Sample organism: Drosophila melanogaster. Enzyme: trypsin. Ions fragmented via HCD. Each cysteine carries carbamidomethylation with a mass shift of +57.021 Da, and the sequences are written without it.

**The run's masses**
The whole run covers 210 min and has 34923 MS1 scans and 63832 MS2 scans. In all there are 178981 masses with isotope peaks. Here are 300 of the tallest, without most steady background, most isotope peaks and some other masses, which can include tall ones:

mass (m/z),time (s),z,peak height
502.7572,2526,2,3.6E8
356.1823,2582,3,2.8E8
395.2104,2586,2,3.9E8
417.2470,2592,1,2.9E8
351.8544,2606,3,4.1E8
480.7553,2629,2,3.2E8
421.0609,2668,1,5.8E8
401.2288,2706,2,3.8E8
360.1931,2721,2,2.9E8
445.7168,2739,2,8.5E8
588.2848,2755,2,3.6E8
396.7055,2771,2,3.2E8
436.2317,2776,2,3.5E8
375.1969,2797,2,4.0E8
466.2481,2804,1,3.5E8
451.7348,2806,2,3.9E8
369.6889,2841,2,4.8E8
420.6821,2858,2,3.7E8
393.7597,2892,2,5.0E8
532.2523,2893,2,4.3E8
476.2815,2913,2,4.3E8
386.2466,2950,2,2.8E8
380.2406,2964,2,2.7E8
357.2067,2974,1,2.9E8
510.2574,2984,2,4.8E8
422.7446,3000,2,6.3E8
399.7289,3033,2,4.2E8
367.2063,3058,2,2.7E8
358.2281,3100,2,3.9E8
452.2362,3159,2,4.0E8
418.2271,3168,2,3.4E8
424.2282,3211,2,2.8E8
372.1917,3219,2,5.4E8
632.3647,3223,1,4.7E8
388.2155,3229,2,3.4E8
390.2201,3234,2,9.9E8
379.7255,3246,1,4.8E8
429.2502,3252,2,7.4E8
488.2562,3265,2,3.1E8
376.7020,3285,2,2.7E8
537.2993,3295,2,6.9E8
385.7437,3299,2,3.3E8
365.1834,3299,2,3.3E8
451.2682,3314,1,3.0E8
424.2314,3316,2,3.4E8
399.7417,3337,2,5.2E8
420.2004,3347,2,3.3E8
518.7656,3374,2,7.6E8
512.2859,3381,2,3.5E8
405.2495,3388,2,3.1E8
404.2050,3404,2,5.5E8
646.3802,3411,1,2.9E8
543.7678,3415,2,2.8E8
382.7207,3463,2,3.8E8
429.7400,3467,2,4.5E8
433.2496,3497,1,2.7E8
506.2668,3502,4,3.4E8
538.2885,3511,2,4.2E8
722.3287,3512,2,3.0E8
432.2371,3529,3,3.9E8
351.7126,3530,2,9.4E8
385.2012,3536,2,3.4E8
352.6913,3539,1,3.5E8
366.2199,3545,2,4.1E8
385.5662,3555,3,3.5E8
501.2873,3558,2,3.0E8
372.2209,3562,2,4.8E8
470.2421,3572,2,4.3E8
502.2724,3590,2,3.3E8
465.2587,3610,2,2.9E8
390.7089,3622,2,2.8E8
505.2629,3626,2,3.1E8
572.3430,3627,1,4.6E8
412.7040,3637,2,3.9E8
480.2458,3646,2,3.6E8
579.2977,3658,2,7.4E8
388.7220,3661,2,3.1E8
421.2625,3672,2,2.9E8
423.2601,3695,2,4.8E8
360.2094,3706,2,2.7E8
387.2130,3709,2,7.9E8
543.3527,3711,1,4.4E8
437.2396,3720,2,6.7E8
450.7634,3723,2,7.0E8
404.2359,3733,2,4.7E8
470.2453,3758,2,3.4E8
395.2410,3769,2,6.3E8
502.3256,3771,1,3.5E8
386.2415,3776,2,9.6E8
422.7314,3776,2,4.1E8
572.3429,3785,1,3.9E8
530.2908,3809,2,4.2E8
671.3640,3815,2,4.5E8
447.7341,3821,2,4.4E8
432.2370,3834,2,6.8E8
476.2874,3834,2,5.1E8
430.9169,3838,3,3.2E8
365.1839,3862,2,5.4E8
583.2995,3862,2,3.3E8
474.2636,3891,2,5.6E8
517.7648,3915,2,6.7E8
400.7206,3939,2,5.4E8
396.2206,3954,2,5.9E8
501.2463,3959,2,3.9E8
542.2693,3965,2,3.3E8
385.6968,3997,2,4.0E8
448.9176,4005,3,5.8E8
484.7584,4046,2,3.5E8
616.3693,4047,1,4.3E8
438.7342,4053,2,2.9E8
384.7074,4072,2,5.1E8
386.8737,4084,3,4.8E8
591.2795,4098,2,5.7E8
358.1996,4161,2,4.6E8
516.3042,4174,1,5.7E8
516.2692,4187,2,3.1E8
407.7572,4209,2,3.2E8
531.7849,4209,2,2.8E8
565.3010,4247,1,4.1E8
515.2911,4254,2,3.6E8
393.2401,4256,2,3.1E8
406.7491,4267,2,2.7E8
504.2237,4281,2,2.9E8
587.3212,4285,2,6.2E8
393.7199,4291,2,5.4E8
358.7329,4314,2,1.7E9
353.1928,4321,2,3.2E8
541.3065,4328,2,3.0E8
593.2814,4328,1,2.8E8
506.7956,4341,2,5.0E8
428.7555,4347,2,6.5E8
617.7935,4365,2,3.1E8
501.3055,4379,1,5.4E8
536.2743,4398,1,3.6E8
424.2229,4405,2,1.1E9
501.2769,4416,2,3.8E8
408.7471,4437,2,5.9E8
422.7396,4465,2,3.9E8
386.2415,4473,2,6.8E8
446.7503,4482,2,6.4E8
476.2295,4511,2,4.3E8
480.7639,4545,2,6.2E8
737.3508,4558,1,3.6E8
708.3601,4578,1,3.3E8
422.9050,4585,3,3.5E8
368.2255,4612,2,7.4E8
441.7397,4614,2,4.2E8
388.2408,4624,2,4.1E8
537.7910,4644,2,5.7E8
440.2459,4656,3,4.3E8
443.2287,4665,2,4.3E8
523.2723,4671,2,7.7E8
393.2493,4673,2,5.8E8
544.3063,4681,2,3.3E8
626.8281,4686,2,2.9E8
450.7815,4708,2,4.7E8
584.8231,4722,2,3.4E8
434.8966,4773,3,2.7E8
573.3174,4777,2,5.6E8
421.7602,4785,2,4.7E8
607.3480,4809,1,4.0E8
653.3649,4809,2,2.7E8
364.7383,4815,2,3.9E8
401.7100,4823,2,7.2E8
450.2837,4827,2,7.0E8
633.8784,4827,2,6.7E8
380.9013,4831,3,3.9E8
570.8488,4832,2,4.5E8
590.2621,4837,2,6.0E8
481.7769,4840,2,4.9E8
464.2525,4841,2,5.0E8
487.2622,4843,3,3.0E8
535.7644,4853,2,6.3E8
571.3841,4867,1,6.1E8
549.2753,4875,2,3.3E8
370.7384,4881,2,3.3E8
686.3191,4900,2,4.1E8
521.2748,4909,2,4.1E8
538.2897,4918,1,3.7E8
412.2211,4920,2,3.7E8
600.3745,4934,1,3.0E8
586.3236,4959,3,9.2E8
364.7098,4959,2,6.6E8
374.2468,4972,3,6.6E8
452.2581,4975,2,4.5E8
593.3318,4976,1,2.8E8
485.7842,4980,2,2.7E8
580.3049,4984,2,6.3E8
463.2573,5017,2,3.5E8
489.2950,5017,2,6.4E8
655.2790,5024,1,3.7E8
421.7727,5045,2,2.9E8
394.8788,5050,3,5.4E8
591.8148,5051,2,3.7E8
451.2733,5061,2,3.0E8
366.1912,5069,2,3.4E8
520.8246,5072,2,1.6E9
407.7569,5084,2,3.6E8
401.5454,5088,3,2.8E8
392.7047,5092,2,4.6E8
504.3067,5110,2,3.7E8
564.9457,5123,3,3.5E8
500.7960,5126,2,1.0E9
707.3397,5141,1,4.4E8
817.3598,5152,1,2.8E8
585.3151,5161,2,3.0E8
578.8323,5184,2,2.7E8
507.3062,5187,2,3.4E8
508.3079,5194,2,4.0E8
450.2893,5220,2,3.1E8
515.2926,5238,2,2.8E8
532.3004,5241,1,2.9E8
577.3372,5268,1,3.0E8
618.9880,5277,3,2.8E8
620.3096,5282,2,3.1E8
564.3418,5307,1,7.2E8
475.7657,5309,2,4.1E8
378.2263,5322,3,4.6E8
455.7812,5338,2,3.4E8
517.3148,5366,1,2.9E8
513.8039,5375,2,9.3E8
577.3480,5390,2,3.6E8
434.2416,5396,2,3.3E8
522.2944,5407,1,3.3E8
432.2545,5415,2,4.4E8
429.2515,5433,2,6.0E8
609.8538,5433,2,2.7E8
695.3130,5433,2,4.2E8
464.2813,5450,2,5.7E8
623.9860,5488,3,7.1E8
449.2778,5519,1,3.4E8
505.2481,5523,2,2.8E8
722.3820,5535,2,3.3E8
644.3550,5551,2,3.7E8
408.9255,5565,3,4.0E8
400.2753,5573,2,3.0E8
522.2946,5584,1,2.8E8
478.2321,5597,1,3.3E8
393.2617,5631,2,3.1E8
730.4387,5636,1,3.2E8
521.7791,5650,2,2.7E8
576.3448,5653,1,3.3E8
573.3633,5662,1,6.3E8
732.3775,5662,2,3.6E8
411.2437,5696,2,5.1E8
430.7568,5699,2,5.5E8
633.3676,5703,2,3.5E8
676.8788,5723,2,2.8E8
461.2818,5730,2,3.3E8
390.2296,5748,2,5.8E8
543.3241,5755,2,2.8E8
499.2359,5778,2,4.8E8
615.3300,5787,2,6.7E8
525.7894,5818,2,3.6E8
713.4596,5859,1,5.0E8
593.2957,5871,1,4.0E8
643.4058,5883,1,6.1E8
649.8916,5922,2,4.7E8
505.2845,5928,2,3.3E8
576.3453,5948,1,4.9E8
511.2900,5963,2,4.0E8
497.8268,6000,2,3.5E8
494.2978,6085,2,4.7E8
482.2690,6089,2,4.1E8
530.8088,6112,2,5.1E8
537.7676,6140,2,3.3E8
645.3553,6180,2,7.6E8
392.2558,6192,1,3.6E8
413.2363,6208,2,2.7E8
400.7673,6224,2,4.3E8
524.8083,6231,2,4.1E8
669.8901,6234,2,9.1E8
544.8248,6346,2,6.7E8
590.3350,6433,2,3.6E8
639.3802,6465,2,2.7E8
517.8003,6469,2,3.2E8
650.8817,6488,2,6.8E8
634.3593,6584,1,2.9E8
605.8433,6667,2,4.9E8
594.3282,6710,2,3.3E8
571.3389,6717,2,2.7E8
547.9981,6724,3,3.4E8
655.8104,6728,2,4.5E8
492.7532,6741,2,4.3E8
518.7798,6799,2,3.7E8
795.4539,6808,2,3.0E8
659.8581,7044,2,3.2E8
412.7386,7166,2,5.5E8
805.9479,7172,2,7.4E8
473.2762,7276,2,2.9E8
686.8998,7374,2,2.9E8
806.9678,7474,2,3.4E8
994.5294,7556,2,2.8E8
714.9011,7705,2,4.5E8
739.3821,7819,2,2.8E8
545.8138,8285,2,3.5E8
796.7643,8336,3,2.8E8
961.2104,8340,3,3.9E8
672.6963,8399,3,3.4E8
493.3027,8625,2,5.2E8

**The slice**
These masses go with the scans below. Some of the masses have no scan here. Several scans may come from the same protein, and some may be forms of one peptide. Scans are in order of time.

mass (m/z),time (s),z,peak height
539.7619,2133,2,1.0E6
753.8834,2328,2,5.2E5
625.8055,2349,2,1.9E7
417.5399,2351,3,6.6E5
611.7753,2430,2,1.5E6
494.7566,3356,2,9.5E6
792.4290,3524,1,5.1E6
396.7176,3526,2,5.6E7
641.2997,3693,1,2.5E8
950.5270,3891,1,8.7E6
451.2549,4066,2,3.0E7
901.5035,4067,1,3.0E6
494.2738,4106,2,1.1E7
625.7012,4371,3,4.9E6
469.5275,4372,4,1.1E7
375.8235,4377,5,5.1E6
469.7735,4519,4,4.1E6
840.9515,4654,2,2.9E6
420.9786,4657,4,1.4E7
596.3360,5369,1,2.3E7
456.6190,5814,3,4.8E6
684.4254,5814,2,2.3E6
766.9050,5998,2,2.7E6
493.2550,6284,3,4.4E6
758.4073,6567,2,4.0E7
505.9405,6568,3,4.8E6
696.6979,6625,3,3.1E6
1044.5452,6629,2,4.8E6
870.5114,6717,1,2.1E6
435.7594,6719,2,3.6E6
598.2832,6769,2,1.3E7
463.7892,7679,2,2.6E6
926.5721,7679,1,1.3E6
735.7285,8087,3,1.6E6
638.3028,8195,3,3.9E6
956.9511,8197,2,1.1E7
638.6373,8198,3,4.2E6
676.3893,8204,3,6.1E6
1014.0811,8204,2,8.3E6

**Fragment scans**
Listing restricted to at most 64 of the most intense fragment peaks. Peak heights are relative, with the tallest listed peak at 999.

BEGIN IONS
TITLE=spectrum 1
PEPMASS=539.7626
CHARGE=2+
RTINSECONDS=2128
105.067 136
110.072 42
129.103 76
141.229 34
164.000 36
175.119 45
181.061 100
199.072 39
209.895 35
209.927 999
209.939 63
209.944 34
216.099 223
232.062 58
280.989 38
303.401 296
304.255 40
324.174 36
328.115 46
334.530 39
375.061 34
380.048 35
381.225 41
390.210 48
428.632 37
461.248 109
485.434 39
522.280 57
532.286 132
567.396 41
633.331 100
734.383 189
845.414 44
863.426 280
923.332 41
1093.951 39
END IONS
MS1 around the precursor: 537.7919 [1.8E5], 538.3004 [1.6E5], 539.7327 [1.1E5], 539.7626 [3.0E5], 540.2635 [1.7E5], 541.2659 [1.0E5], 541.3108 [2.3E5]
Candidates:
* SQETTAAAGSR [0.99]
Peak labels: 175.12 (y1) | 390.21 (y4) | 461.25 (y5) | 532.29 (y6) | 633.33 (y7) | 734.38 (y8) | 863.43 (y9) | 216.10 (b2) | 845.41 (y9-18) | 199.07 (b2-17) | 328.12 (b3-17)

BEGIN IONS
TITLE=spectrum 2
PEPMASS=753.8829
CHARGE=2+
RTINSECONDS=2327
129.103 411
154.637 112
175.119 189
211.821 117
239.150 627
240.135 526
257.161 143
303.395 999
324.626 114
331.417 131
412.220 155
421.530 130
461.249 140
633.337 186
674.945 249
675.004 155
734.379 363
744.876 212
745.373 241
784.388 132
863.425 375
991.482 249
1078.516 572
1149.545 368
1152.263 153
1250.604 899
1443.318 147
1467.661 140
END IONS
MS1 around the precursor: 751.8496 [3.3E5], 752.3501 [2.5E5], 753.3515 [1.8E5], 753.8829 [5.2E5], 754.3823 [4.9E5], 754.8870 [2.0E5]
Relative to scan 1, the neutral mass is about 428.24 Da heavier. The peaks in common include that scan's y1, y5, y7, y8 and y9.
Candidates:
* QKTASQETTAAAGSR [0.99]
Peak labels: 175.12 (y1) | 461.25 (y5) | 633.34 (y7) | 734.38 (y8) | 863.43 (y9) | 991.48 (y10) | 1078.52 (y11) | 1149.55 (y12) | 1250.60 (y13) | 257.16 (b2) | 239.15 (b2-18) | 240.14 (b2-17) | 412.22 (b4-17) | 744.88 (precursor-18^2) | 745.37 (precursor-17^2)

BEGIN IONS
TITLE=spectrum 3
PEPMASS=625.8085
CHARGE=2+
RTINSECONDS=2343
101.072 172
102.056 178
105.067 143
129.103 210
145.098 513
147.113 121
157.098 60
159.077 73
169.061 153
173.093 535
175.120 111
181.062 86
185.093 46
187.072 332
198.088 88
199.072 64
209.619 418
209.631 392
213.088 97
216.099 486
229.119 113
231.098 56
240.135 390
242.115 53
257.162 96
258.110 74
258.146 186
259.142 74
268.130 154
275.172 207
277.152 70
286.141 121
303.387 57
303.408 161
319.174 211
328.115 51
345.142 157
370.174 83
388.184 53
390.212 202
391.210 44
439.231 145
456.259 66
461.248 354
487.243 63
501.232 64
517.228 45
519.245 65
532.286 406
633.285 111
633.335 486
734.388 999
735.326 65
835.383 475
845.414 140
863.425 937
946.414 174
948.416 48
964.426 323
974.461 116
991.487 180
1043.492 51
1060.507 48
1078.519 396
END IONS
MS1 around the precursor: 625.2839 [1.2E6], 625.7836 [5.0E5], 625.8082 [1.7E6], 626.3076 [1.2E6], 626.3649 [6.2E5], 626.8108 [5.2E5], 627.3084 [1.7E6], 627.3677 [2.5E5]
Compared with scan 1, the neutral mass is about 172.09 Da heavier. The peaks in common include scan 1's y1, y4, y5, y6, y7, y8 and y9. Shifted by that mass: that scan's b2 to 388.18 (b4 here).
Candidates:
* TASQETTAAAGSR [0.90]
Peak labels: 175.12 (y1) | 319.17 (y3) | 390.21 (y4) | 461.25 (y5) | 532.29 (y6) | 633.34 (y7) | 734.39 (y8) | 863.43 (y9) | 991.49 (y10) | 1078.52 (y11) | 173.09 (b2) | 388.18 (b4) | 517.23 (b5) | 845.41 (y9-18) | 974.46 (y10-17) | 487.24 (y10-18^2) | 1060.51 (y11-18) | 242.12 (b3-18) | 370.17 (b4-18) | 145.10 (a2) | 159.08 (internal AS) | 198.09 (internal SQ-18) | 213.09 (internal ET-18) | 216.10 (internal SQ) | 231.10 (internal ET) | 258.11 (internal QE) | 345.14 (internal SQE) | 101.07 (imm. Q) | 102.06 (imm. E)

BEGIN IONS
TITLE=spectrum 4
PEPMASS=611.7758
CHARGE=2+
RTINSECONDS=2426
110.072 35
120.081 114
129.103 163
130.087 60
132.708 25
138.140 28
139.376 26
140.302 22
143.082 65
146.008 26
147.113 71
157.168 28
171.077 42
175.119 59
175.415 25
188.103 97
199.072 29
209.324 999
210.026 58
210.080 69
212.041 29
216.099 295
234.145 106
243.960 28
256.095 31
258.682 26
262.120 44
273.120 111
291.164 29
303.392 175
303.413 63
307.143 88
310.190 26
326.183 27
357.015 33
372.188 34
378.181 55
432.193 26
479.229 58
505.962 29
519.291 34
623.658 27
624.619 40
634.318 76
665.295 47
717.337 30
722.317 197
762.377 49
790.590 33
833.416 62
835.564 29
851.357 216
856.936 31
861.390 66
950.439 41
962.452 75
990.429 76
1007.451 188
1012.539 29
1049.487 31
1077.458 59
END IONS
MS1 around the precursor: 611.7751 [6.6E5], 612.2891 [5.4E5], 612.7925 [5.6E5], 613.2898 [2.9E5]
Candidates:
* NTGVEGGETACK [0.99]
Peak labels: 147.11 (y1) | 307.14 (y2) | 378.18 (y3) | 479.23 (y4) | 665.30 (y6) | 722.32 (y7) | 851.36 (y8) | 1007.45 (y10) | 216.10 (b2) | 273.12 (b3) | 372.19 (b4) | 129.10 (y1-18) | 130.09 (y1-17) | 990.43 (y10-17) | 199.07 (b2-17) | 256.10 (b3-17) | 188.10 (a2)

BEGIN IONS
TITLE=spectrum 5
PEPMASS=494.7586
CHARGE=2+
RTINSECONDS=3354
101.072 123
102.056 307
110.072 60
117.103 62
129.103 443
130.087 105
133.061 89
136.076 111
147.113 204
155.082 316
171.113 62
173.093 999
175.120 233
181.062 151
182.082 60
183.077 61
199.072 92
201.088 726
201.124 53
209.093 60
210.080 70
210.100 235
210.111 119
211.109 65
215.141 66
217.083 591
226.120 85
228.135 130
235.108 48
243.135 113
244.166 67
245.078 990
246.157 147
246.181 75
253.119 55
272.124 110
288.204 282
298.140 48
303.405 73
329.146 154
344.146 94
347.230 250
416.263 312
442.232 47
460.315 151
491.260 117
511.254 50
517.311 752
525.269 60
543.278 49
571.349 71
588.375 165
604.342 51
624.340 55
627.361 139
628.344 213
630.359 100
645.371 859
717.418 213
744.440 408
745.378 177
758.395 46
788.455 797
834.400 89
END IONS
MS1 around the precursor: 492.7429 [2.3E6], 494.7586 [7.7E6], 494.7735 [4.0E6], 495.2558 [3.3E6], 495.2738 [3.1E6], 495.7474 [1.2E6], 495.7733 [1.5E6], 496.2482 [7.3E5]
Candidates:
* DEVQTGLAR [0.99]
Peak labels: 175.12 (y1) | 246.16 (y2) | 416.26 (y4) | 517.31 (y5) | 645.37 (y6) | 744.44 (y7) | 245.08 (b2) | 344.15 (b3) | 627.36 (y6-18) | 628.34 (y6-17) | 217.08 (a2) | 101.07 (imm. Q) | 102.06 (imm. E)

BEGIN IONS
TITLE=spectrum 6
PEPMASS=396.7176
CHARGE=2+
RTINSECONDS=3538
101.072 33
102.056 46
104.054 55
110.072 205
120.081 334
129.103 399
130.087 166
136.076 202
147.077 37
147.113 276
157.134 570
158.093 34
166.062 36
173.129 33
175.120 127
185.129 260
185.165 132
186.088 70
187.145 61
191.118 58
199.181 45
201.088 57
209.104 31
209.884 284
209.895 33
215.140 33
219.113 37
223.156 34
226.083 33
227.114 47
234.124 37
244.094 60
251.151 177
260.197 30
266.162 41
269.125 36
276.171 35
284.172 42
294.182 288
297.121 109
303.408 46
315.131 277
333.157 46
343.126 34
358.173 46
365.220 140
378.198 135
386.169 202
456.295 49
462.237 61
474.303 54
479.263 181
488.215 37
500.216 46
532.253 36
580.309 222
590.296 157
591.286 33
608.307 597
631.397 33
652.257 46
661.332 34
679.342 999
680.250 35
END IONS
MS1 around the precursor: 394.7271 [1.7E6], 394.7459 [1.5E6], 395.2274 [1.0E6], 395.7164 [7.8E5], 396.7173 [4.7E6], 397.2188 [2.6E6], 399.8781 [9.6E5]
Candidates:
* LAENAFK [0.99]
Peak labels: 147.11 (y1) | 294.18 (y2) | 365.22 (y3) | 479.26 (y4) | 608.31 (y5) | 679.34 (y6) | 185.13 (b2) | 129.10 (y1-18) | 130.09 (y1-17) | 276.17 (y2-18) | 462.24 (y4-17) | 590.30 (y5-18) | 661.33 (y6-18) | 157.13 (a2) | 158.09 (internal NA-28) | 186.09 (internal NA) | 191.12 (internal AF-28) | 201.09 (internal AE) | 219.11 (internal AF) | 226.08 (internal EN-18) | 244.09 (internal EN) | 297.12 (internal AEN-18) | 315.13 (internal AEN) | 333.16 (internal NAF) | 386.17 (internal AENA) | 102.06 (imm. E) | 120.08 (imm. F)

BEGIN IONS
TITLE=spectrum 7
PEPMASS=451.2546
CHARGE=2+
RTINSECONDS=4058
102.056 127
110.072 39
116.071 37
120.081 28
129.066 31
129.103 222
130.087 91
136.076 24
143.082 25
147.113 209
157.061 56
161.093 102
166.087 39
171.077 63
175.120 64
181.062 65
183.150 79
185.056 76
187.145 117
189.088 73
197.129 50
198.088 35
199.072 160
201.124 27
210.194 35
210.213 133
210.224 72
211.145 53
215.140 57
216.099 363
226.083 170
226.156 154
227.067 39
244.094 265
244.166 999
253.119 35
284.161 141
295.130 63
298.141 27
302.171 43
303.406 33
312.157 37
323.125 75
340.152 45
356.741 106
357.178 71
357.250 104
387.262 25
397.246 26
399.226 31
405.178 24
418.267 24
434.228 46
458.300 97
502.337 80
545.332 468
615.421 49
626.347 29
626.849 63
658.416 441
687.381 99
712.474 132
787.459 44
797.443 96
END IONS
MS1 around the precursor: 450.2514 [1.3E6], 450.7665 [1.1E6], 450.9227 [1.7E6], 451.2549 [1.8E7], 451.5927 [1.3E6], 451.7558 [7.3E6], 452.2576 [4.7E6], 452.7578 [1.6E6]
Candidates:
* NELSTLPK [0.99]
Peak labels: 147.11 (y1) | 244.17 (y2) | 357.25 (y3) | 458.30 (y4) | 545.33 (y5) | 658.42 (y6) | 787.46 (y7) | 244.09 (b2) | 357.18 (b3) | 129.10 (y1-18) | 130.09 (y1-17) | 226.16 (y2-18) | 226.08 (b2-18) | 227.07 (b2-17) | 340.15 (b3-17) | 216.10 (a2) | 161.09 (internal ST-28) | 171.08 (internal ST-18) | 183.15 (internal LP-28) | 187.15 (internal TL-28) | 189.09 (internal ST) | 197.13 (internal TL-18) | 201.12 (internal LS) | 211.15 (internal LP) | 215.14 (internal TL) | 284.16 (internal LST-18) | 302.17 (internal LST) | 399.23 (internal STLP) | 102.06 (imm. E)

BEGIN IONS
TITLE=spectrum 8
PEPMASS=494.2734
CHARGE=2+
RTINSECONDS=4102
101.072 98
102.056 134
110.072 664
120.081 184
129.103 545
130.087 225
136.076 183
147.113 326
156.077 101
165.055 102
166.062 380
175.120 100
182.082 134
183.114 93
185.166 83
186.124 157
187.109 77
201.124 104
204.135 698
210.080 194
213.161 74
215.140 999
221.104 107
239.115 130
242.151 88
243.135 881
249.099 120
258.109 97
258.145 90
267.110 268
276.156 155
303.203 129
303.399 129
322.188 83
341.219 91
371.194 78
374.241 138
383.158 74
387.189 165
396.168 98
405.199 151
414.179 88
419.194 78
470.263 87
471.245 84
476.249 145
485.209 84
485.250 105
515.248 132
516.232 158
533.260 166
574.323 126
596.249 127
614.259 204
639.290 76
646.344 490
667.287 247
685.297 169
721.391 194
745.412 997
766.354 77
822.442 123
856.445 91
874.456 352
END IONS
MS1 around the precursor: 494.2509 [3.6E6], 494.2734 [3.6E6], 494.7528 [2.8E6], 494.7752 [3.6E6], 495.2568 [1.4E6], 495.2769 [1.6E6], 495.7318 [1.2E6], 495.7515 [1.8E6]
Candidates:
* LEVLQEEK [0.99]
Peak labels: 147.11 (y1) | 276.16 (y2) | 405.20 (y3) | 533.26 (y4) | 646.34 (y5) | 745.41 (y6) | 874.46 (y7) | 243.14 (b2) | 129.10 (y1-18) | 130.09 (y1-17) | 258.15 (y2-18) | 387.19 (y3-18) | 515.25 (y4-18) | 516.23 (y4-17) | 856.45 (y7-18) | 215.14 (a2) | 185.17 (internal VL-28) | 213.16 (internal VL) | 242.15 (internal LQ) | 258.11 (internal QE) | 341.22 (internal VLQ) | 371.19 (internal LQE) | 470.26 (internal EVLQ) | 101.07 (imm. Q) | 102.06 (imm. E)

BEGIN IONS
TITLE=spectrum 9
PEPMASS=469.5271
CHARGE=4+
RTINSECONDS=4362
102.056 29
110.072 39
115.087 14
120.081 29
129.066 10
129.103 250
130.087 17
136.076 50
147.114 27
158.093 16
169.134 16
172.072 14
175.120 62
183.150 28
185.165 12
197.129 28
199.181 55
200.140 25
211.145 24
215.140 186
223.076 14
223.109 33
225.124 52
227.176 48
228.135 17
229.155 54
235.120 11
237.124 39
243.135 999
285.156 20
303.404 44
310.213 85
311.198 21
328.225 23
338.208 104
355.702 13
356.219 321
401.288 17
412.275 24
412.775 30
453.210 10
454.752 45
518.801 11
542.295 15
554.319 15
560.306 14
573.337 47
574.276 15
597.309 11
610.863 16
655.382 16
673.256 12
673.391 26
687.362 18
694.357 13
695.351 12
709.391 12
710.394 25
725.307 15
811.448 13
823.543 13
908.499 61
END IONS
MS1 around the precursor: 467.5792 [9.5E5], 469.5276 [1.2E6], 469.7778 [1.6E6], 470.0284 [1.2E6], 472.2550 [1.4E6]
Candidates:
* LKENGLLAKPTHGDIIR [0.99]
Peak labels: 175.12 (y1) | 401.29 (y3) | 573.34 (y5) | 710.39 (y6) | 355.70 (y6^2) | 811.45 (y7) | 908.50 (y8) | 454.75 (y8^2) | 518.80 (y9^2) | 554.32 (y10^2) | 610.86 (y11^2) | 542.30 (b5) | 655.38 (b6) | 158.09 (y1-17) | 172.07 (internal NG) | 199.18 (internal LL-28) | 200.14 (internal AK) | 227.18 (internal LL) | 285.16 (internal NGL) | 102.06 (imm. E) | 110.07 (imm. H)

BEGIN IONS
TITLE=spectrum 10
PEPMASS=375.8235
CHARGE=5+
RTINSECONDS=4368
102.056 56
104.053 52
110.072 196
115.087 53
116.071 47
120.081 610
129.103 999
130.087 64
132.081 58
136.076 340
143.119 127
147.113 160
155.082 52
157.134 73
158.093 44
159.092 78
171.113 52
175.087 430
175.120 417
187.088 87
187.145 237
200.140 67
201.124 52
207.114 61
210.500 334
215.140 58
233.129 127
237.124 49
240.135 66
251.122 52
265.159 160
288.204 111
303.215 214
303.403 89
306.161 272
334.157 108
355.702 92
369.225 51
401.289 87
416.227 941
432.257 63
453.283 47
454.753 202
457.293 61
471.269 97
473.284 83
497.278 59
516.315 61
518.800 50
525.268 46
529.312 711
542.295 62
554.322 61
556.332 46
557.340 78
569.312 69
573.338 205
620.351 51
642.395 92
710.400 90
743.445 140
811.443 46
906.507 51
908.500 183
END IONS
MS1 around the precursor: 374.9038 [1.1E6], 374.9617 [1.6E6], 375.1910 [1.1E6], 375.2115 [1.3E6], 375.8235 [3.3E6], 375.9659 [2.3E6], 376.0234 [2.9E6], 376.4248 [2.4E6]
Same neutral mass as scan 9, in a different charge state and at about the same time. The peaks in common include that scan's y5, y6, y6^2, y7, y8, y8^2, y9^2 and y10^2.
Candidates:
* LKENGLLAKPTHGDIIR [0.99]
Peak labels: 175.12 (y1) | 288.20 (y2) | 401.29 (y3) | 516.32 (y4) | 573.34 (y5) | 710.40 (y6) | 355.70 (y6^2) | 811.44 (y7) | 908.50 (y8) | 454.75 (y8^2) | 518.80 (y9^2) | 554.32 (y10^2) | 542.30 (b5) | 158.09 (y1-17) | 525.27 (b5-17) | 102.06 (imm. E) | 110.07 (imm. H)

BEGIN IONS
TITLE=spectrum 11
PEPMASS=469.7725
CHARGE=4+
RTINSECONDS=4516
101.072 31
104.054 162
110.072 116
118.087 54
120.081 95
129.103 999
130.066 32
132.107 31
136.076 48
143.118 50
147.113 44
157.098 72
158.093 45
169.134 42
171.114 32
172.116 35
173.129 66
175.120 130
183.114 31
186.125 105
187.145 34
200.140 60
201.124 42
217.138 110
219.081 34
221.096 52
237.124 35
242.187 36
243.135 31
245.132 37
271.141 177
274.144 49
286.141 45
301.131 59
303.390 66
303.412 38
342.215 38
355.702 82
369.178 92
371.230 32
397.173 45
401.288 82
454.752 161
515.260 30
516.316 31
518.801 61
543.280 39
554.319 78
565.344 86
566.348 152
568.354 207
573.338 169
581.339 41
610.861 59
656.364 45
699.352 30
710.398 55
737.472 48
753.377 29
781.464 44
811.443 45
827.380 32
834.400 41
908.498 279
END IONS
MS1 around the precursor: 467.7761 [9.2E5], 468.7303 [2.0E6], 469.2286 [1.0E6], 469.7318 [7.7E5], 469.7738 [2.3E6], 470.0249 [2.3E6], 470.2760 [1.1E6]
Relative to scan 10, the neutral mass is about 0.98 Da heavier. Recurring here: scan 10's y5, y6, y6^2, y7, y8, y8^2, y9^2 and y10^2. Shifted by that mass: that scan's b5 to 543.28.
Candidates:
* LKEN(+0.98)GLLAKPTHGDIIR [0.95]
Peak labels: 175.12 (y1) | 401.29 (y3) | 516.32 (y4) | 573.34 (y5) | 710.40 (y6) | 355.70 (y6^2) | 811.44 (y7) | 908.50 (y8) | 454.75 (y8^2) | 518.80 (y9^2) | 554.32 (y10^2) | 610.86 (y11^2) | 242.19 (b2) | 371.23 (b3) | 543.28 (b5) | 656.36 (b6) | 158.09 (y1-17) | 286.14 (internal N(+0.98)GL) | 110.07 (imm. H)

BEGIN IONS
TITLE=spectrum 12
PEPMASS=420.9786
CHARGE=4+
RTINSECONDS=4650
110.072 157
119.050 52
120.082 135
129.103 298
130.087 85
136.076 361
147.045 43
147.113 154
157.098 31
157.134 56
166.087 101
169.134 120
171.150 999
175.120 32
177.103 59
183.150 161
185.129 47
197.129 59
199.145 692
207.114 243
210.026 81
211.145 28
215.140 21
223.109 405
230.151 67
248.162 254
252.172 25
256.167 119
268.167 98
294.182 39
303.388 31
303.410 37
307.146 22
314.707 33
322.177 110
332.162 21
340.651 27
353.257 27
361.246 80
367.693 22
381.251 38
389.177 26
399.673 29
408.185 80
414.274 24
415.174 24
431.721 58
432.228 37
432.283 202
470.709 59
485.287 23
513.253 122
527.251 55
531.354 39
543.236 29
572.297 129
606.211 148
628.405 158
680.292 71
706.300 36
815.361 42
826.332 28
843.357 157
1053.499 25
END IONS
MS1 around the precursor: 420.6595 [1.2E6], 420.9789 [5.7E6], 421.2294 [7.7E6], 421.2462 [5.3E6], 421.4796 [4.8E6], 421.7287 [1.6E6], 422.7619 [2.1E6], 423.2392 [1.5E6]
Candidates:
* YGAHNYHPLPVALTK [0.99]
Peak labels: 147.11 (y1) | 248.16 (y2) | 361.25 (y3) | 432.28 (y4) | 531.35 (y5) | 628.41 (y6) | 314.71 (y6^2) | 543.24 (b5) | 706.30 (b6) | 843.36 (b7) | 470.71 (b8^2) | 1053.50 (b9) | 527.25 (b9^2) | 129.10 (y1-18) | 130.09 (y1-17) | 230.15 (y2-18) | 414.27 (y4-18) | 826.33 (b7-17) | 815.36 (a7) | 268.17 (internal PVA) | 381.25 (internal LPVA) | 415.17 (internal HNY) | 110.07 (imm. H) | 136.08 (imm. Y)

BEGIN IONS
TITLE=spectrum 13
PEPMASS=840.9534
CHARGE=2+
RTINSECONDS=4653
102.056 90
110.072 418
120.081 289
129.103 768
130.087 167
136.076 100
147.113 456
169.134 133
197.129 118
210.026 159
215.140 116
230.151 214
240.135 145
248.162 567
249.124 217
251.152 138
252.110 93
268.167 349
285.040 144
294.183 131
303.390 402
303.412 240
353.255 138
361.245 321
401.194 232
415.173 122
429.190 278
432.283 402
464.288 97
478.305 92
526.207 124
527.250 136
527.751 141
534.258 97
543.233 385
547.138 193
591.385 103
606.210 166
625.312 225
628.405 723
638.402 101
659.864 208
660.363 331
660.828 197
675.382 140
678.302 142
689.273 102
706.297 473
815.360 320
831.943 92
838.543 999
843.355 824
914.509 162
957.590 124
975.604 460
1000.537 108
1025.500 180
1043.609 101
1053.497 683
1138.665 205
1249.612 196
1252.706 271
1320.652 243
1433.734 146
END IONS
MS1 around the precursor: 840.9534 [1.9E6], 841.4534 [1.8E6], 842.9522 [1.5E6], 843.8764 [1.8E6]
The same neutral mass as scan 12, in a different charge state and at about the same time. Shared peaks include scan 12's b7, b9, b9^2, y1, y2, y3, y4 and y6.
Candidates:
* YGAHNYHPLPVALTK [0.99]
Peak labels: 147.11 (y1) | 248.16 (y2) | 361.25 (y3) | 432.28 (y4) | 628.41 (y6) | 838.54 (y8) | 975.60 (y9) | 1138.67 (y10) | 1252.71 (y11) | 429.19 (b4) | 543.23 (b5) | 706.30 (b6) | 843.36 (b7) | 1053.50 (b9) | 527.25 (b9^2) | 1249.61 (b11) | 625.31 (b11^2) | 1320.65 (b12) | 660.83 (b12^2) | 1433.73 (b13) | 129.10 (y1-18) | 130.09 (y1-17) | 230.15 (y2-18) | 957.59 (y9-18) | 526.21 (b5-17) | 689.27 (b6-17) | 401.19 (a4) | 678.30 (a6) | 815.36 (a7) | 1025.50 (a9) | 831.94 (precursor-18^2) | 169.13 (internal PV-28) | 197.13 (internal PV) | 215.14 (internal LT) | 252.11 (internal HN) | 268.17 (internal PVA) | 415.17 (internal HNY) | 478.31 (internal PLPVA) | 591.39 (internal PLPVAL) | 110.07 (imm. H) | 136.08 (imm. Y) | 527.75 (b9^2+i)

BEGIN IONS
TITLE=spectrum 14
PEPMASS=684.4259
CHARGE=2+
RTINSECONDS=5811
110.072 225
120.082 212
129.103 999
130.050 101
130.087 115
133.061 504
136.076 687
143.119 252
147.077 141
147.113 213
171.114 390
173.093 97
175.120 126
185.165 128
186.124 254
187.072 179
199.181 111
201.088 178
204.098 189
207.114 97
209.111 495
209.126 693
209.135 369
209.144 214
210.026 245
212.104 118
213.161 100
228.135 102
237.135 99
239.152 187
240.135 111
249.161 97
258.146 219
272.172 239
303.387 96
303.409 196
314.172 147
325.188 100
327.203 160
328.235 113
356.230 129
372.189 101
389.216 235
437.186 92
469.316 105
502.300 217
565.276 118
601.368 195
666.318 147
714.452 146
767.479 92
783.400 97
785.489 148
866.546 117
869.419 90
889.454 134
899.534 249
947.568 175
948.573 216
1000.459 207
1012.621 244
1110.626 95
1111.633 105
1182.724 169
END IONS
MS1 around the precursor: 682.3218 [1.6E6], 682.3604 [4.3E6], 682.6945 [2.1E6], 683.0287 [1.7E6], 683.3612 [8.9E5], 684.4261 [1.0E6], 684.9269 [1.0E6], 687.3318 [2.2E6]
Candidates:
* GKGLLNAIVINQK [0.99]
Peak labels: 147.11 (y1) | 389.22 (y3) | 502.30 (y4) | 601.37 (y5) | 714.45 (y6) | 785.49 (y7) | 899.53 (y8) | 1012.62 (y9) | 1182.72 (y11) | 186.12 (b2) | 356.23 (b4) | 469.32 (b5) | 767.48 (b8) | 866.55 (b9) | 129.10 (y1-18) | 130.09 (y1-17) | 258.15 (y2-17) | 372.19 (y3-17) | 328.24 (a4) | 327.20 (internal VIN)

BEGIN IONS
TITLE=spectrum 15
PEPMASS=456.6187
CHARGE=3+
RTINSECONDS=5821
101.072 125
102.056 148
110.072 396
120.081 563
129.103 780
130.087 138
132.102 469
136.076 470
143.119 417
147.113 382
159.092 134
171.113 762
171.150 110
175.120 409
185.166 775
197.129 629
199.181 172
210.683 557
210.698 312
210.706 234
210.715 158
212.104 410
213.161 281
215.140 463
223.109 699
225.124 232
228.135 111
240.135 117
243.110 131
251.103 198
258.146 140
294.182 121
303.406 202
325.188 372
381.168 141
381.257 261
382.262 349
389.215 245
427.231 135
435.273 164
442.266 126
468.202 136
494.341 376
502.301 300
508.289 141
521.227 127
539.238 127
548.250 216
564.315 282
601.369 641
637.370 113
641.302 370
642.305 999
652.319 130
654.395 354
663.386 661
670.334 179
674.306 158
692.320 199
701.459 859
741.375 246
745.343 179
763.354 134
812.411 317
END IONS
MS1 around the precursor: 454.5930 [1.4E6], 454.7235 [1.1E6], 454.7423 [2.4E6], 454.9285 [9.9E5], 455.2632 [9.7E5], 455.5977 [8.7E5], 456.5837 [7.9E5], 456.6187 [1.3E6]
The same neutral mass as scan 14, in a different charge state and at about the same time. The peaks in common include scan 14's y1, y3, y4 and y5.
Candidates:
* GKGLLNAIVINQK [0.90]
Peak labels: 147.11 (y1) | 389.22 (y3) | 502.30 (y4) | 601.37 (y5) | 654.40 (b7) | 129.10 (y1-18) | 130.09 (y1-17) | 258.15 (y2-17) | 637.37 (b7-17) | 101.07 (imm. Q)

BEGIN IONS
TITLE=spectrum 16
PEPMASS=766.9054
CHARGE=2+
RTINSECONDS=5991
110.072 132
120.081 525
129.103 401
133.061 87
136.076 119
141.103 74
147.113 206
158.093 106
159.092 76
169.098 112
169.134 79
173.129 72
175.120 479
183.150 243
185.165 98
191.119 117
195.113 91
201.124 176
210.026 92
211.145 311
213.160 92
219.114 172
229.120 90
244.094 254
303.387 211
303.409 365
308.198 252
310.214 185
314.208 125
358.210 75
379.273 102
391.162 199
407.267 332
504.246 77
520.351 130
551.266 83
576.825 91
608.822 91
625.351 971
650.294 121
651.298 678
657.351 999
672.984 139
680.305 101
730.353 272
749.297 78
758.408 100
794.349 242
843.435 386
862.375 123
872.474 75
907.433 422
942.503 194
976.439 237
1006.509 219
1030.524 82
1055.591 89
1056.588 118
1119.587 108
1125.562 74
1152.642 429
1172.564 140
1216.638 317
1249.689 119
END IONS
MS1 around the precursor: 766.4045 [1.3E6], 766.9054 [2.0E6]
Candidates:
* FAPPLVINETQM(+15.99)R at M+1 [0.99]
Peak labels: 175.12 (y1) | 551.27 (y4) | 680.31 (y5) | 794.35 (y6) | 907.43 (y7) | 1006.51 (y8) | 1119.59 (y9) | 1216.64 (y10) | 608.82 (y10^2) | 657.35 (y11^2) | 219.11 (b2) | 158.09 (y1-17) | 730.35 (y6-64) | 843.44 (y7-64) | 942.50 (y8-64) | 1055.59 (y9-64) | 1152.64 (y10-64) | 576.83 (y10-64^2) | 1249.69 (y11-64) | 625.35 (y11-64^2) | 191.12 (a2) | 308.20 (internal PPL) | 310.21 (internal PLV) | 407.27 (internal PPLV) | 520.35 (internal PPLVI) | 120.08 (imm. F) | 1056.59 (y9-64+i)

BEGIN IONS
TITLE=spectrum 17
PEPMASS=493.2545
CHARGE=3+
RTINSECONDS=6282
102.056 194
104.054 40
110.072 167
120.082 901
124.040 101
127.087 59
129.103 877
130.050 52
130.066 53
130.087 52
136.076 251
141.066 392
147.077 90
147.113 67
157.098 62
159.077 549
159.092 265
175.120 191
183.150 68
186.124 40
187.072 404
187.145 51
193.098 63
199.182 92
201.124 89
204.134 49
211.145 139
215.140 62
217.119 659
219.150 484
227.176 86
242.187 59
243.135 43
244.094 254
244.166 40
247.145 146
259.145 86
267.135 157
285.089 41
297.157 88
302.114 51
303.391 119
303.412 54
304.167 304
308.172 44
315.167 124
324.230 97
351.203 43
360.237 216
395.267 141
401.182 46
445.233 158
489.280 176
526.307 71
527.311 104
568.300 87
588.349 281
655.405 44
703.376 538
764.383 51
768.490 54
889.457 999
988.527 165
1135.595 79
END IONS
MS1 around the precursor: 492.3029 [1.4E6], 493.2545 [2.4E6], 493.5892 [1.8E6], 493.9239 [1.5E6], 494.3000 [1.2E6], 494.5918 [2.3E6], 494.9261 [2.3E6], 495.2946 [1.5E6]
Candidates:
* GEGVFVWDVEGKR [0.99]
Peak labels: 175.12 (y1) | 360.24 (y3) | 489.28 (y4) | 588.35 (y5) | 703.38 (y6) | 889.46 (y7) | 445.23 (y7^2) | 988.53 (y8) | 1135.60 (y9) | 568.30 (y9^2) | 187.07 (b2) | 244.09 (b3) | 159.08 (a2) | 129.10 (internal GV-28) | 157.10 (internal GV) | 186.12 (internal GK) | 219.15 (internal VF-28) | 247.15 (internal VF) | 297.16 (internal EGK-18) | 302.11 (internal WD) | 304.17 (internal GVF) | 315.17 (internal EGK) | 401.18 (internal VWD) | 102.06 (imm. E) | 120.08 (imm. F) | 159.09 (imm. W)

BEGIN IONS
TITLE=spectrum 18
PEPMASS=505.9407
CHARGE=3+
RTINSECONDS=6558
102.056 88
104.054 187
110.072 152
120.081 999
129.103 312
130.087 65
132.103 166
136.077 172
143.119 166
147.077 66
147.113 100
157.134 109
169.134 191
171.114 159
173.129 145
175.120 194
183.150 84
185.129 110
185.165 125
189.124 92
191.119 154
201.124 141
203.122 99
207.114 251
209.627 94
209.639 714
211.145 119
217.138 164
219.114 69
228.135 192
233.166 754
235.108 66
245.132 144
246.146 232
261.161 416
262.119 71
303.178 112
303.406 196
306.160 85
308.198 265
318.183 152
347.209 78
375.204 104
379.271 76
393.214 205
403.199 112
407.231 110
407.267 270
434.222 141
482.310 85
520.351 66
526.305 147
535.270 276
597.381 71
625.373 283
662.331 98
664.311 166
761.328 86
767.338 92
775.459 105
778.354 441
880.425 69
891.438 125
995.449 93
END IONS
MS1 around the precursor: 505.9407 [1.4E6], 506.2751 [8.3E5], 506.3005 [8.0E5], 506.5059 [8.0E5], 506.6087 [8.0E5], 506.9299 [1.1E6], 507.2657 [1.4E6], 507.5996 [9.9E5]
Candidates:
* FAPPLVINETQMR [0.99]
Peak labels: 175.12 (y1) | 306.16 (y2) | 434.22 (y3) | 535.27 (y4) | 664.31 (y5) | 778.35 (y6) | 891.44 (y7) | 219.11 (b2) | 526.31 (b5) | 625.37 (b6) | 761.33 (y6-17) | 191.12 (a2) | 597.38 (a6) | 308.20 (internal PPL) | 407.27 (internal PPLV) | 520.35 (internal PPLVI) | 102.06 (imm. E) | 104.05 (imm. M) | 120.08 (imm. F)

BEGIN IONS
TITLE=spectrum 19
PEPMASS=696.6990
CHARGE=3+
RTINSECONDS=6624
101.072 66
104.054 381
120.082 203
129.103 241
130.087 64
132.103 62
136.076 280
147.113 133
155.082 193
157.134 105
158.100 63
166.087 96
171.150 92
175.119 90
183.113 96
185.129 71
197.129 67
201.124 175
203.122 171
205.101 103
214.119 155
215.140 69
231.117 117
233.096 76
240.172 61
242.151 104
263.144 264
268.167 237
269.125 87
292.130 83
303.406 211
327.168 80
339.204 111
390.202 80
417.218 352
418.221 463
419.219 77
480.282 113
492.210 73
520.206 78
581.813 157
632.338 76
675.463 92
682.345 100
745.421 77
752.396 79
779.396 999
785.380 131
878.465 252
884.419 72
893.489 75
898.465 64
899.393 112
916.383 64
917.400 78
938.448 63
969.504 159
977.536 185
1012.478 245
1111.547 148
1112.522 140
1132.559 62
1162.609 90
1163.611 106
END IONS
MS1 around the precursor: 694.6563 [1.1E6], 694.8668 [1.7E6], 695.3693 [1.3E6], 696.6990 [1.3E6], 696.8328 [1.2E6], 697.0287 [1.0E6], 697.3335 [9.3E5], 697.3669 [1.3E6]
Candidates:
* MVEPIQGEAGVVVPSDGYLK [0.90]
Peak labels: 147.11 (y1) | 480.28 (y4) | 682.35 (y6) | 779.40 (y7) | 390.20 (y7^2) | 878.47 (y8) | 977.54 (y9) | 231.12 (b2) | 884.42 (b8) | 1012.48 (b10) | 1111.55 (b11) | 129.10 (y1-18) | 130.09 (y1-17) | 203.12 (a2) | 339.20 (internal PIQ) | 520.21 (internal PSDGY) | 101.07 (imm. Q) | 104.05 (imm. M) | 136.08 (imm. Y)

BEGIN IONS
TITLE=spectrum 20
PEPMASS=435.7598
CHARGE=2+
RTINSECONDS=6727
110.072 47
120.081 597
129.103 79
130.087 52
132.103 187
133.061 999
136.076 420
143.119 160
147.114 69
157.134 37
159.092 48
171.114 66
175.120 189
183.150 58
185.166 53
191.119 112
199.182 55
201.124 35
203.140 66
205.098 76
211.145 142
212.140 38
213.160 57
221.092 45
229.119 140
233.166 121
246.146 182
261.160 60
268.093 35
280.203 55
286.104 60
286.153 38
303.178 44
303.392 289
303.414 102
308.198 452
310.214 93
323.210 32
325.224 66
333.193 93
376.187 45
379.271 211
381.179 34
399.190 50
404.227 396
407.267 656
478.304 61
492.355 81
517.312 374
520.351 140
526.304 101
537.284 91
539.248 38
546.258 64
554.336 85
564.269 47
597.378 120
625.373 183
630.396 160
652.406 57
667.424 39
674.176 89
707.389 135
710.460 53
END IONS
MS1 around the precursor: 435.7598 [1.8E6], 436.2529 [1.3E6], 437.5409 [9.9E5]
Against scan 18, the neutral mass is about 645.30 Da lighter. Shared peaks include scan 18's b5 and b6. Shifted by that mass: that scan's y6 to 133.06 (y1 here), y7 to 246.15 (y2 here).
Candidates:
* FAPPLVIN [0.95]
Peak labels: 133.06 (y1) | 246.15 (y2) | 652.41 (y6) | 526.30 (b5) | 625.37 (b6) | 229.12 (y2-17) | 191.12 (a2) | 597.38 (a6) | 308.20 (internal PPL) | 310.21 (internal PLV) | 407.27 (internal PPLV) | 520.35 (internal PPLVI) | 120.08 (imm. F)

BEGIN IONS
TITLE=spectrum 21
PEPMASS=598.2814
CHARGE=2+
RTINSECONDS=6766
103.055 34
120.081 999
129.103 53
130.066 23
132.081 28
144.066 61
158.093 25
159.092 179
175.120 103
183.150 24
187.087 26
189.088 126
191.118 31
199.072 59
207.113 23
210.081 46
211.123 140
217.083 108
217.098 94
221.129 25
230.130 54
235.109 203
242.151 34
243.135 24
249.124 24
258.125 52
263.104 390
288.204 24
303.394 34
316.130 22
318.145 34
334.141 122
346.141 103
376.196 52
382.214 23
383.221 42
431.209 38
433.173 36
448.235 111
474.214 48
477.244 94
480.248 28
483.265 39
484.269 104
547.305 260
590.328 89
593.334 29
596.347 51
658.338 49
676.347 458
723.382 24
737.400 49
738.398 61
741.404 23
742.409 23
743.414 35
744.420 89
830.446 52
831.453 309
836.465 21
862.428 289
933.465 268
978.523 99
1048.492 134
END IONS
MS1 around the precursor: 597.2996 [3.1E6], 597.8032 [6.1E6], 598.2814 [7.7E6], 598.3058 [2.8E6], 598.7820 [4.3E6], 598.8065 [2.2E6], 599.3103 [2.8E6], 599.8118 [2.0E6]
Candidates:
* FDAWEVCLR [0.90]
Peak labels: 175.12 (y1) | 288.20 (y2) | 448.24 (y3) | 547.31 (y4) | 676.35 (y5) | 862.43 (y6) | 933.47 (y7) | 1048.49 (y8) | 263.10 (b2) | 334.14 (b3) | 158.09 (y1-17) | 431.21 (y3-17) | 658.34 (y5-18) | 316.13 (b3-18) | 235.11 (a2) | 230.13 (internal AW-28) | 258.13 (internal AW) | 120.08 (imm. F) | 159.09 (imm. W)

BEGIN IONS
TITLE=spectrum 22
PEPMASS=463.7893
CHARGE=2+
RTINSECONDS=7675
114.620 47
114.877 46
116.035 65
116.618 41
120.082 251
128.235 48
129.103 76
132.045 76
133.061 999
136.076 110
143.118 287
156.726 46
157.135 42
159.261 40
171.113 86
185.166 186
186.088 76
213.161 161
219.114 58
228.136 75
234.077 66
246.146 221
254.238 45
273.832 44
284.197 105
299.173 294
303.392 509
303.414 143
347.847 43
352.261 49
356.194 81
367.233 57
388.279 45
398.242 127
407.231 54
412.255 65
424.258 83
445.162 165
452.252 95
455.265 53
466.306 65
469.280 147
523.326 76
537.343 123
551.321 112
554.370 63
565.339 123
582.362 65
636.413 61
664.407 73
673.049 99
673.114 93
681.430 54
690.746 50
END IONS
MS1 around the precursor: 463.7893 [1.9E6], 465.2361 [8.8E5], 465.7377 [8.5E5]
Candidates:
* GLLNAIVIN [0.99]
Peak labels: 133.06 (y1) | 246.15 (y2) | 171.11 (b2) | 284.20 (b3) | 398.24 (b4) | 469.28 (b5) | 582.36 (b6) | 681.43 (b7) | 116.04 (y1-17) | 228.14 (y2-18) | 452.25 (b5-17) | 565.34 (b6-17) | 664.41 (b7-17) | 143.12 (a2) | 554.37 (a6) | 299.17 (internal LNA) | 412.26 (internal LLNA)

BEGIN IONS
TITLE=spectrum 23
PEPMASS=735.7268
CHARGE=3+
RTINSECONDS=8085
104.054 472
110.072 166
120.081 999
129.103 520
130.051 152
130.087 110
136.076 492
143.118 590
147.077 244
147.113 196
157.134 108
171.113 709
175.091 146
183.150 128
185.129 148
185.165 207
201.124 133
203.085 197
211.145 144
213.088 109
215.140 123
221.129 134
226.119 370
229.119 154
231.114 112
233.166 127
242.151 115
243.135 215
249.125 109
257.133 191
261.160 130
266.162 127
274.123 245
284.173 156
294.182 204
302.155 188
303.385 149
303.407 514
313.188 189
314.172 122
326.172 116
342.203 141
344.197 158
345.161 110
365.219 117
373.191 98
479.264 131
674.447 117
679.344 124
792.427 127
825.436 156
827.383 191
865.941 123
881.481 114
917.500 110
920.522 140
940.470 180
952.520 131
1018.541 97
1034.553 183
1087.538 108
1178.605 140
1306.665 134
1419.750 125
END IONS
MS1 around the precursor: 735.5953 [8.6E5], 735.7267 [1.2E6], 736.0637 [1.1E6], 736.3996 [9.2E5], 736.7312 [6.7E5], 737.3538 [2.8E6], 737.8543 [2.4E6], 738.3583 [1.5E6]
Candidates:
* VAMAALEVLQEEKLAENAFK at M+1 [0.85]
Peak labels: 147.11 (y1) | 294.18 (y2) | 365.22 (y3) | 479.26 (y4) | 679.34 (y6) | 792.43 (y7) | 920.52 (y8) | 1178.61 (y10) | 1306.67 (y11) | 1419.75 (y12) | 171.11 (b2) | 302.16 (b3) | 373.19 (b4) | 129.10 (y1-18) | 130.09 (y1-17) | 143.12 (a2) | 274.12 (internal AMA) | 314.17 (internal ALE) | 342.20 (internal LEV) | 345.16 (internal AMAA) | 104.05 (imm. M) | 120.08 (imm. F)

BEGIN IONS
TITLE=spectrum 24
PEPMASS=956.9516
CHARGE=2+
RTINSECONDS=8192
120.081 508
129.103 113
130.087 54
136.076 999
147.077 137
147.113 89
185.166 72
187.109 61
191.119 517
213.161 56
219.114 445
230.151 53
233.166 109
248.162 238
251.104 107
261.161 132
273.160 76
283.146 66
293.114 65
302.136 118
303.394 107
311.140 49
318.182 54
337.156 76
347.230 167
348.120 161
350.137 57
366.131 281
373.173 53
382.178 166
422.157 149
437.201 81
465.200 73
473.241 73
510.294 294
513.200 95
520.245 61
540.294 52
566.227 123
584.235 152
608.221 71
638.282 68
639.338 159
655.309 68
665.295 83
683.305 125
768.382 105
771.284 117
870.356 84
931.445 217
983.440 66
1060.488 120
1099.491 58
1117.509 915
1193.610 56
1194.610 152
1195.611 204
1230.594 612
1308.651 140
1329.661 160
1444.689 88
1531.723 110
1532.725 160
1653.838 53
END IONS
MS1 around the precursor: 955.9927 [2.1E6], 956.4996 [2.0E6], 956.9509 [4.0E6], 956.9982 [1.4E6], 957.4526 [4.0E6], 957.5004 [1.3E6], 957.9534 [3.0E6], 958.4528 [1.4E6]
Candidates:
* AFYSDVLGEYEEYVTK [0.99]
Peak labels: 147.11 (y1) | 248.16 (y2) | 347.23 (y3) | 510.29 (y4) | 639.34 (y5) | 768.38 (y6) | 931.45 (y7) | 1060.49 (y8) | 1117.51 (y9) | 1230.59 (y10) | 1329.66 (y11) | 1444.69 (y12) | 1531.72 (y13) | 219.11 (b2) | 382.18 (b3) | 584.24 (b5) | 683.31 (b6) | 129.10 (y1-18) | 130.09 (y1-17) | 230.15 (y2-18) | 1099.49 (y9-18) | 566.23 (b5-18) | 665.30 (b6-18) | 191.12 (a2) | 655.31 (a6) | 185.17 (internal VL-28) | 213.16 (internal VL) | 251.10 (internal YS) | 283.15 (internal FY-28) | 293.11 (internal EY) | 302.14 (internal SDV) | 311.14 (internal FY) | 348.12 (internal YSD-18) | 350.14 (internal GEY) | 366.13 (internal YSD) | 422.16 (internal EYE) | 465.20 (internal YSDV) | 513.20 (internal FYSD) | 120.08 (imm. F) | 136.08 (imm. Y) | 1532.73 (y13+i)

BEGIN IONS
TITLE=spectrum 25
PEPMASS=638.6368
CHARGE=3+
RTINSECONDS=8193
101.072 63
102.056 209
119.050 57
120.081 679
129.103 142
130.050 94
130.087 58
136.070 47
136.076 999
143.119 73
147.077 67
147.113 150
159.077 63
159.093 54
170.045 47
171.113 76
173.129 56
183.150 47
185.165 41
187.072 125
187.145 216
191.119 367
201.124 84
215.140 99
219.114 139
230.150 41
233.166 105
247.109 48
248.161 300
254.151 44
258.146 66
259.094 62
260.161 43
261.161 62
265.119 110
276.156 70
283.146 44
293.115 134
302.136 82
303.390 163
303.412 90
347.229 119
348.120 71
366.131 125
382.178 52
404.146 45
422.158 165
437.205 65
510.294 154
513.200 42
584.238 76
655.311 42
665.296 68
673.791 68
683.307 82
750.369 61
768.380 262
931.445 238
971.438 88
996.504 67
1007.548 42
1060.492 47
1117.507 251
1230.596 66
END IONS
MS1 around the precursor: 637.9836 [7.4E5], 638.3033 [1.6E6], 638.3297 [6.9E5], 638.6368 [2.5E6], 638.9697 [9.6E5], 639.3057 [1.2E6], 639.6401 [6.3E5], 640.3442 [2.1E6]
Candidates:
* AFYSDVLGEYEEYVTK at M+1 [0.99]
Peak labels: 147.11 (y1) | 248.16 (y2) | 347.23 (y3) | 510.29 (y4) | 768.38 (y6) | 931.45 (y7) | 1060.49 (y8) | 1117.51 (y9) | 1230.60 (y10) | 219.11 (b2) | 382.18 (b3) | 584.24 (b5) | 683.31 (b6) | 129.10 (y1-18) | 130.09 (y1-17) | 230.15 (y2-18) | 750.37 (y6-18) | 665.30 (b6-18) | 191.12 (a2) | 655.31 (a6) | 143.12 (internal LG-28) | 159.08 (internal GE-28) | 171.11 (internal LG) | 173.13 (internal VT-28) | 187.07 (internal GE) | 201.12 (internal VT) | 259.09 (internal EE) | 265.12 (internal EY-28) | 293.12 (internal EY) | 302.14 (internal SDV) | 348.12 (internal YSD-18) | 366.13 (internal YSD) | 404.15 (internal EYE-18) | 422.16 (internal EYE) | 513.20 (internal FYSD) | 102.06 (imm. E) | 120.08 (imm. F) | 136.08 (imm. Y)

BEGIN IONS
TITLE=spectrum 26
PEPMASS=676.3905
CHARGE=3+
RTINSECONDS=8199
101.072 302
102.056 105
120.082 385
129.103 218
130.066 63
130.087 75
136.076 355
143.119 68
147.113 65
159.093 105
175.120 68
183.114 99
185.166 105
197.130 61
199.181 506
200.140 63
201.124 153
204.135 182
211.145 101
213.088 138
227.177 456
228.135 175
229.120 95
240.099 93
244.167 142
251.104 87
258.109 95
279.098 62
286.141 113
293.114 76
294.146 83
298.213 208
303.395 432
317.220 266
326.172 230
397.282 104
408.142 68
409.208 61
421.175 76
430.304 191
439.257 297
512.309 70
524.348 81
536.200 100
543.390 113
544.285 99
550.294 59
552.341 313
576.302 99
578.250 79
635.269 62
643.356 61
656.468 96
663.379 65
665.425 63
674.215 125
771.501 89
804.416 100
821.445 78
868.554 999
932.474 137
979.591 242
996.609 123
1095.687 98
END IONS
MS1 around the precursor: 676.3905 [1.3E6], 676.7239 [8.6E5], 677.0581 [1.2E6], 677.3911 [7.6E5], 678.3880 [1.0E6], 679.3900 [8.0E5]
Candidates:
* LLAVDYEQVQPDILILGK [0.99]
Peak labels: 147.11 (y1) | 204.14 (y2) | 317.22 (y3) | 430.30 (y4) | 543.39 (y5) | 656.47 (y6) | 771.50 (y7) | 868.55 (y8) | 996.61 (y9) | 1095.69 (y10) | 227.18 (b2) | 298.21 (b3) | 397.28 (b4) | 512.31 (b5) | 804.42 (b7) | 932.47 (b8) | 129.10 (y1-18) | 130.09 (y1-17) | 979.59 (y9-17) | 199.18 (a2) | 200.14 (internal QV-28) | 201.12 (internal DI-28) | 213.09 (internal PD) | 228.14 (internal QV) | 229.12 (internal DI) | 240.10 (internal EQ-18) | 251.10 (internal DY-28) | 258.11 (internal EQ) | 279.10 (internal DY) | 286.14 (internal AVD) | 293.11 (internal YE) | 326.17 (internal PDI) | 408.14 (internal DYE) | 421.18 (internal YEQ) | 439.26 (internal PDIL) | 536.20 (internal DYEQ) | 552.34 (internal PDILI) | 665.43 (internal PDILIL) | 101.07 (imm. Q) | 102.06 (imm. E) | 136.08 (imm. Y)

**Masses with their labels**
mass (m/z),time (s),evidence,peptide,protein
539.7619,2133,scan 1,SQETTAAAGSR,Oat
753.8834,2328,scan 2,QKTASQETTAAAGSR,Oat
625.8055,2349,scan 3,TASQETTAAAGSR,Oat
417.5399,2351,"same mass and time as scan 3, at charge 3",TASQETTAAAGSR,Oat
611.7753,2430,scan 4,NTGVEGGETACK,Oat
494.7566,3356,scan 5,DEVQTGLAR,Oat
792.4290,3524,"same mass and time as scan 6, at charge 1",LAENAFK,Oat
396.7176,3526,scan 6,LAENAFK,Oat
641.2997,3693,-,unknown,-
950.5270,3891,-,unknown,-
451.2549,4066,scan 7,NELSTLPK,Oat
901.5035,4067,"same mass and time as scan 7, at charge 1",NELSTLPK,Oat
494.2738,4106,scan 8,LEVLQEEK,Oat
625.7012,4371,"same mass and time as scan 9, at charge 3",LKENGLLAKPTHGDIIR,Oat
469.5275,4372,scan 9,LKENGLLAKPTHGDIIR,Oat
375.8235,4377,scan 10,LKENGLLAKPTHGDIIR,Oat
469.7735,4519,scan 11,LKEN(+0.98)GLLAKPTHGDIIR,Oat
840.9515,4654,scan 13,YGAHNYHPLPVALTK,Oat
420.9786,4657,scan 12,YGAHNYHPLPVALTK,Oat
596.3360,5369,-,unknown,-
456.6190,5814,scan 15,GKGLLNAIVINQK,Oat
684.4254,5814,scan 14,GKGLLNAIVINQK,Oat
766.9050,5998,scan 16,FAPPLVINETQM(+15.99)R at M+1,Oat
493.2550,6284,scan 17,GEGVFVWDVEGKR,Oat
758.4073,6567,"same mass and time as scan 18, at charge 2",FAPPLVINETQMR,Oat
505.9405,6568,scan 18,FAPPLVINETQMR,Oat
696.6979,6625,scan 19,MVEPIQGEAGVVVPSDGYLK,Oat
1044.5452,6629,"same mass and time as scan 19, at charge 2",MVEPIQGEAGVVVPSDGYLK,Oat
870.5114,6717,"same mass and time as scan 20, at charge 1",FAPPLVIN,Oat
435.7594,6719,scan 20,FAPPLVIN,Oat
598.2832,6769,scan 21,FDAWEVCLR,Oat
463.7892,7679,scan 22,GLLNAIVIN,Oat
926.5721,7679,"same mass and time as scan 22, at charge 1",GLLNAIVIN,Oat
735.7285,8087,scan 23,VAMAALEVLQEEKLAENAFK at M+1,Oat
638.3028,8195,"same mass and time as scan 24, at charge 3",AFYSDVLGEYEEYVTK,Oat
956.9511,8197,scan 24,AFYSDVLGEYEEYVTK,Oat
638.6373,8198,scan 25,AFYSDVLGEYEEYVTK at M+1,Oat
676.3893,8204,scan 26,LLAVDYEQVQPDILILGK,Oat
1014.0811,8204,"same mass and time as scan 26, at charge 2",LLAVDYEQVQPDILILGK,Oat

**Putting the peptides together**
- Scans 1, 2, 3, 4, 5, 6, 7, 8, 9, 10, 11, 12, 13, 14, 15, 16, 17, 18, 19, 20, 21, 22, 23, 24, 25 and 26: 20 peptides of Ornithine aminotransferase, mitochondrial (Oat, Q9VW26). These scans cover residues 19-33, 44-71, 108-123, 134-145, 222-241, 257-265, 269-286, 326-345, 352-359 and 367-418 of its 431 residues.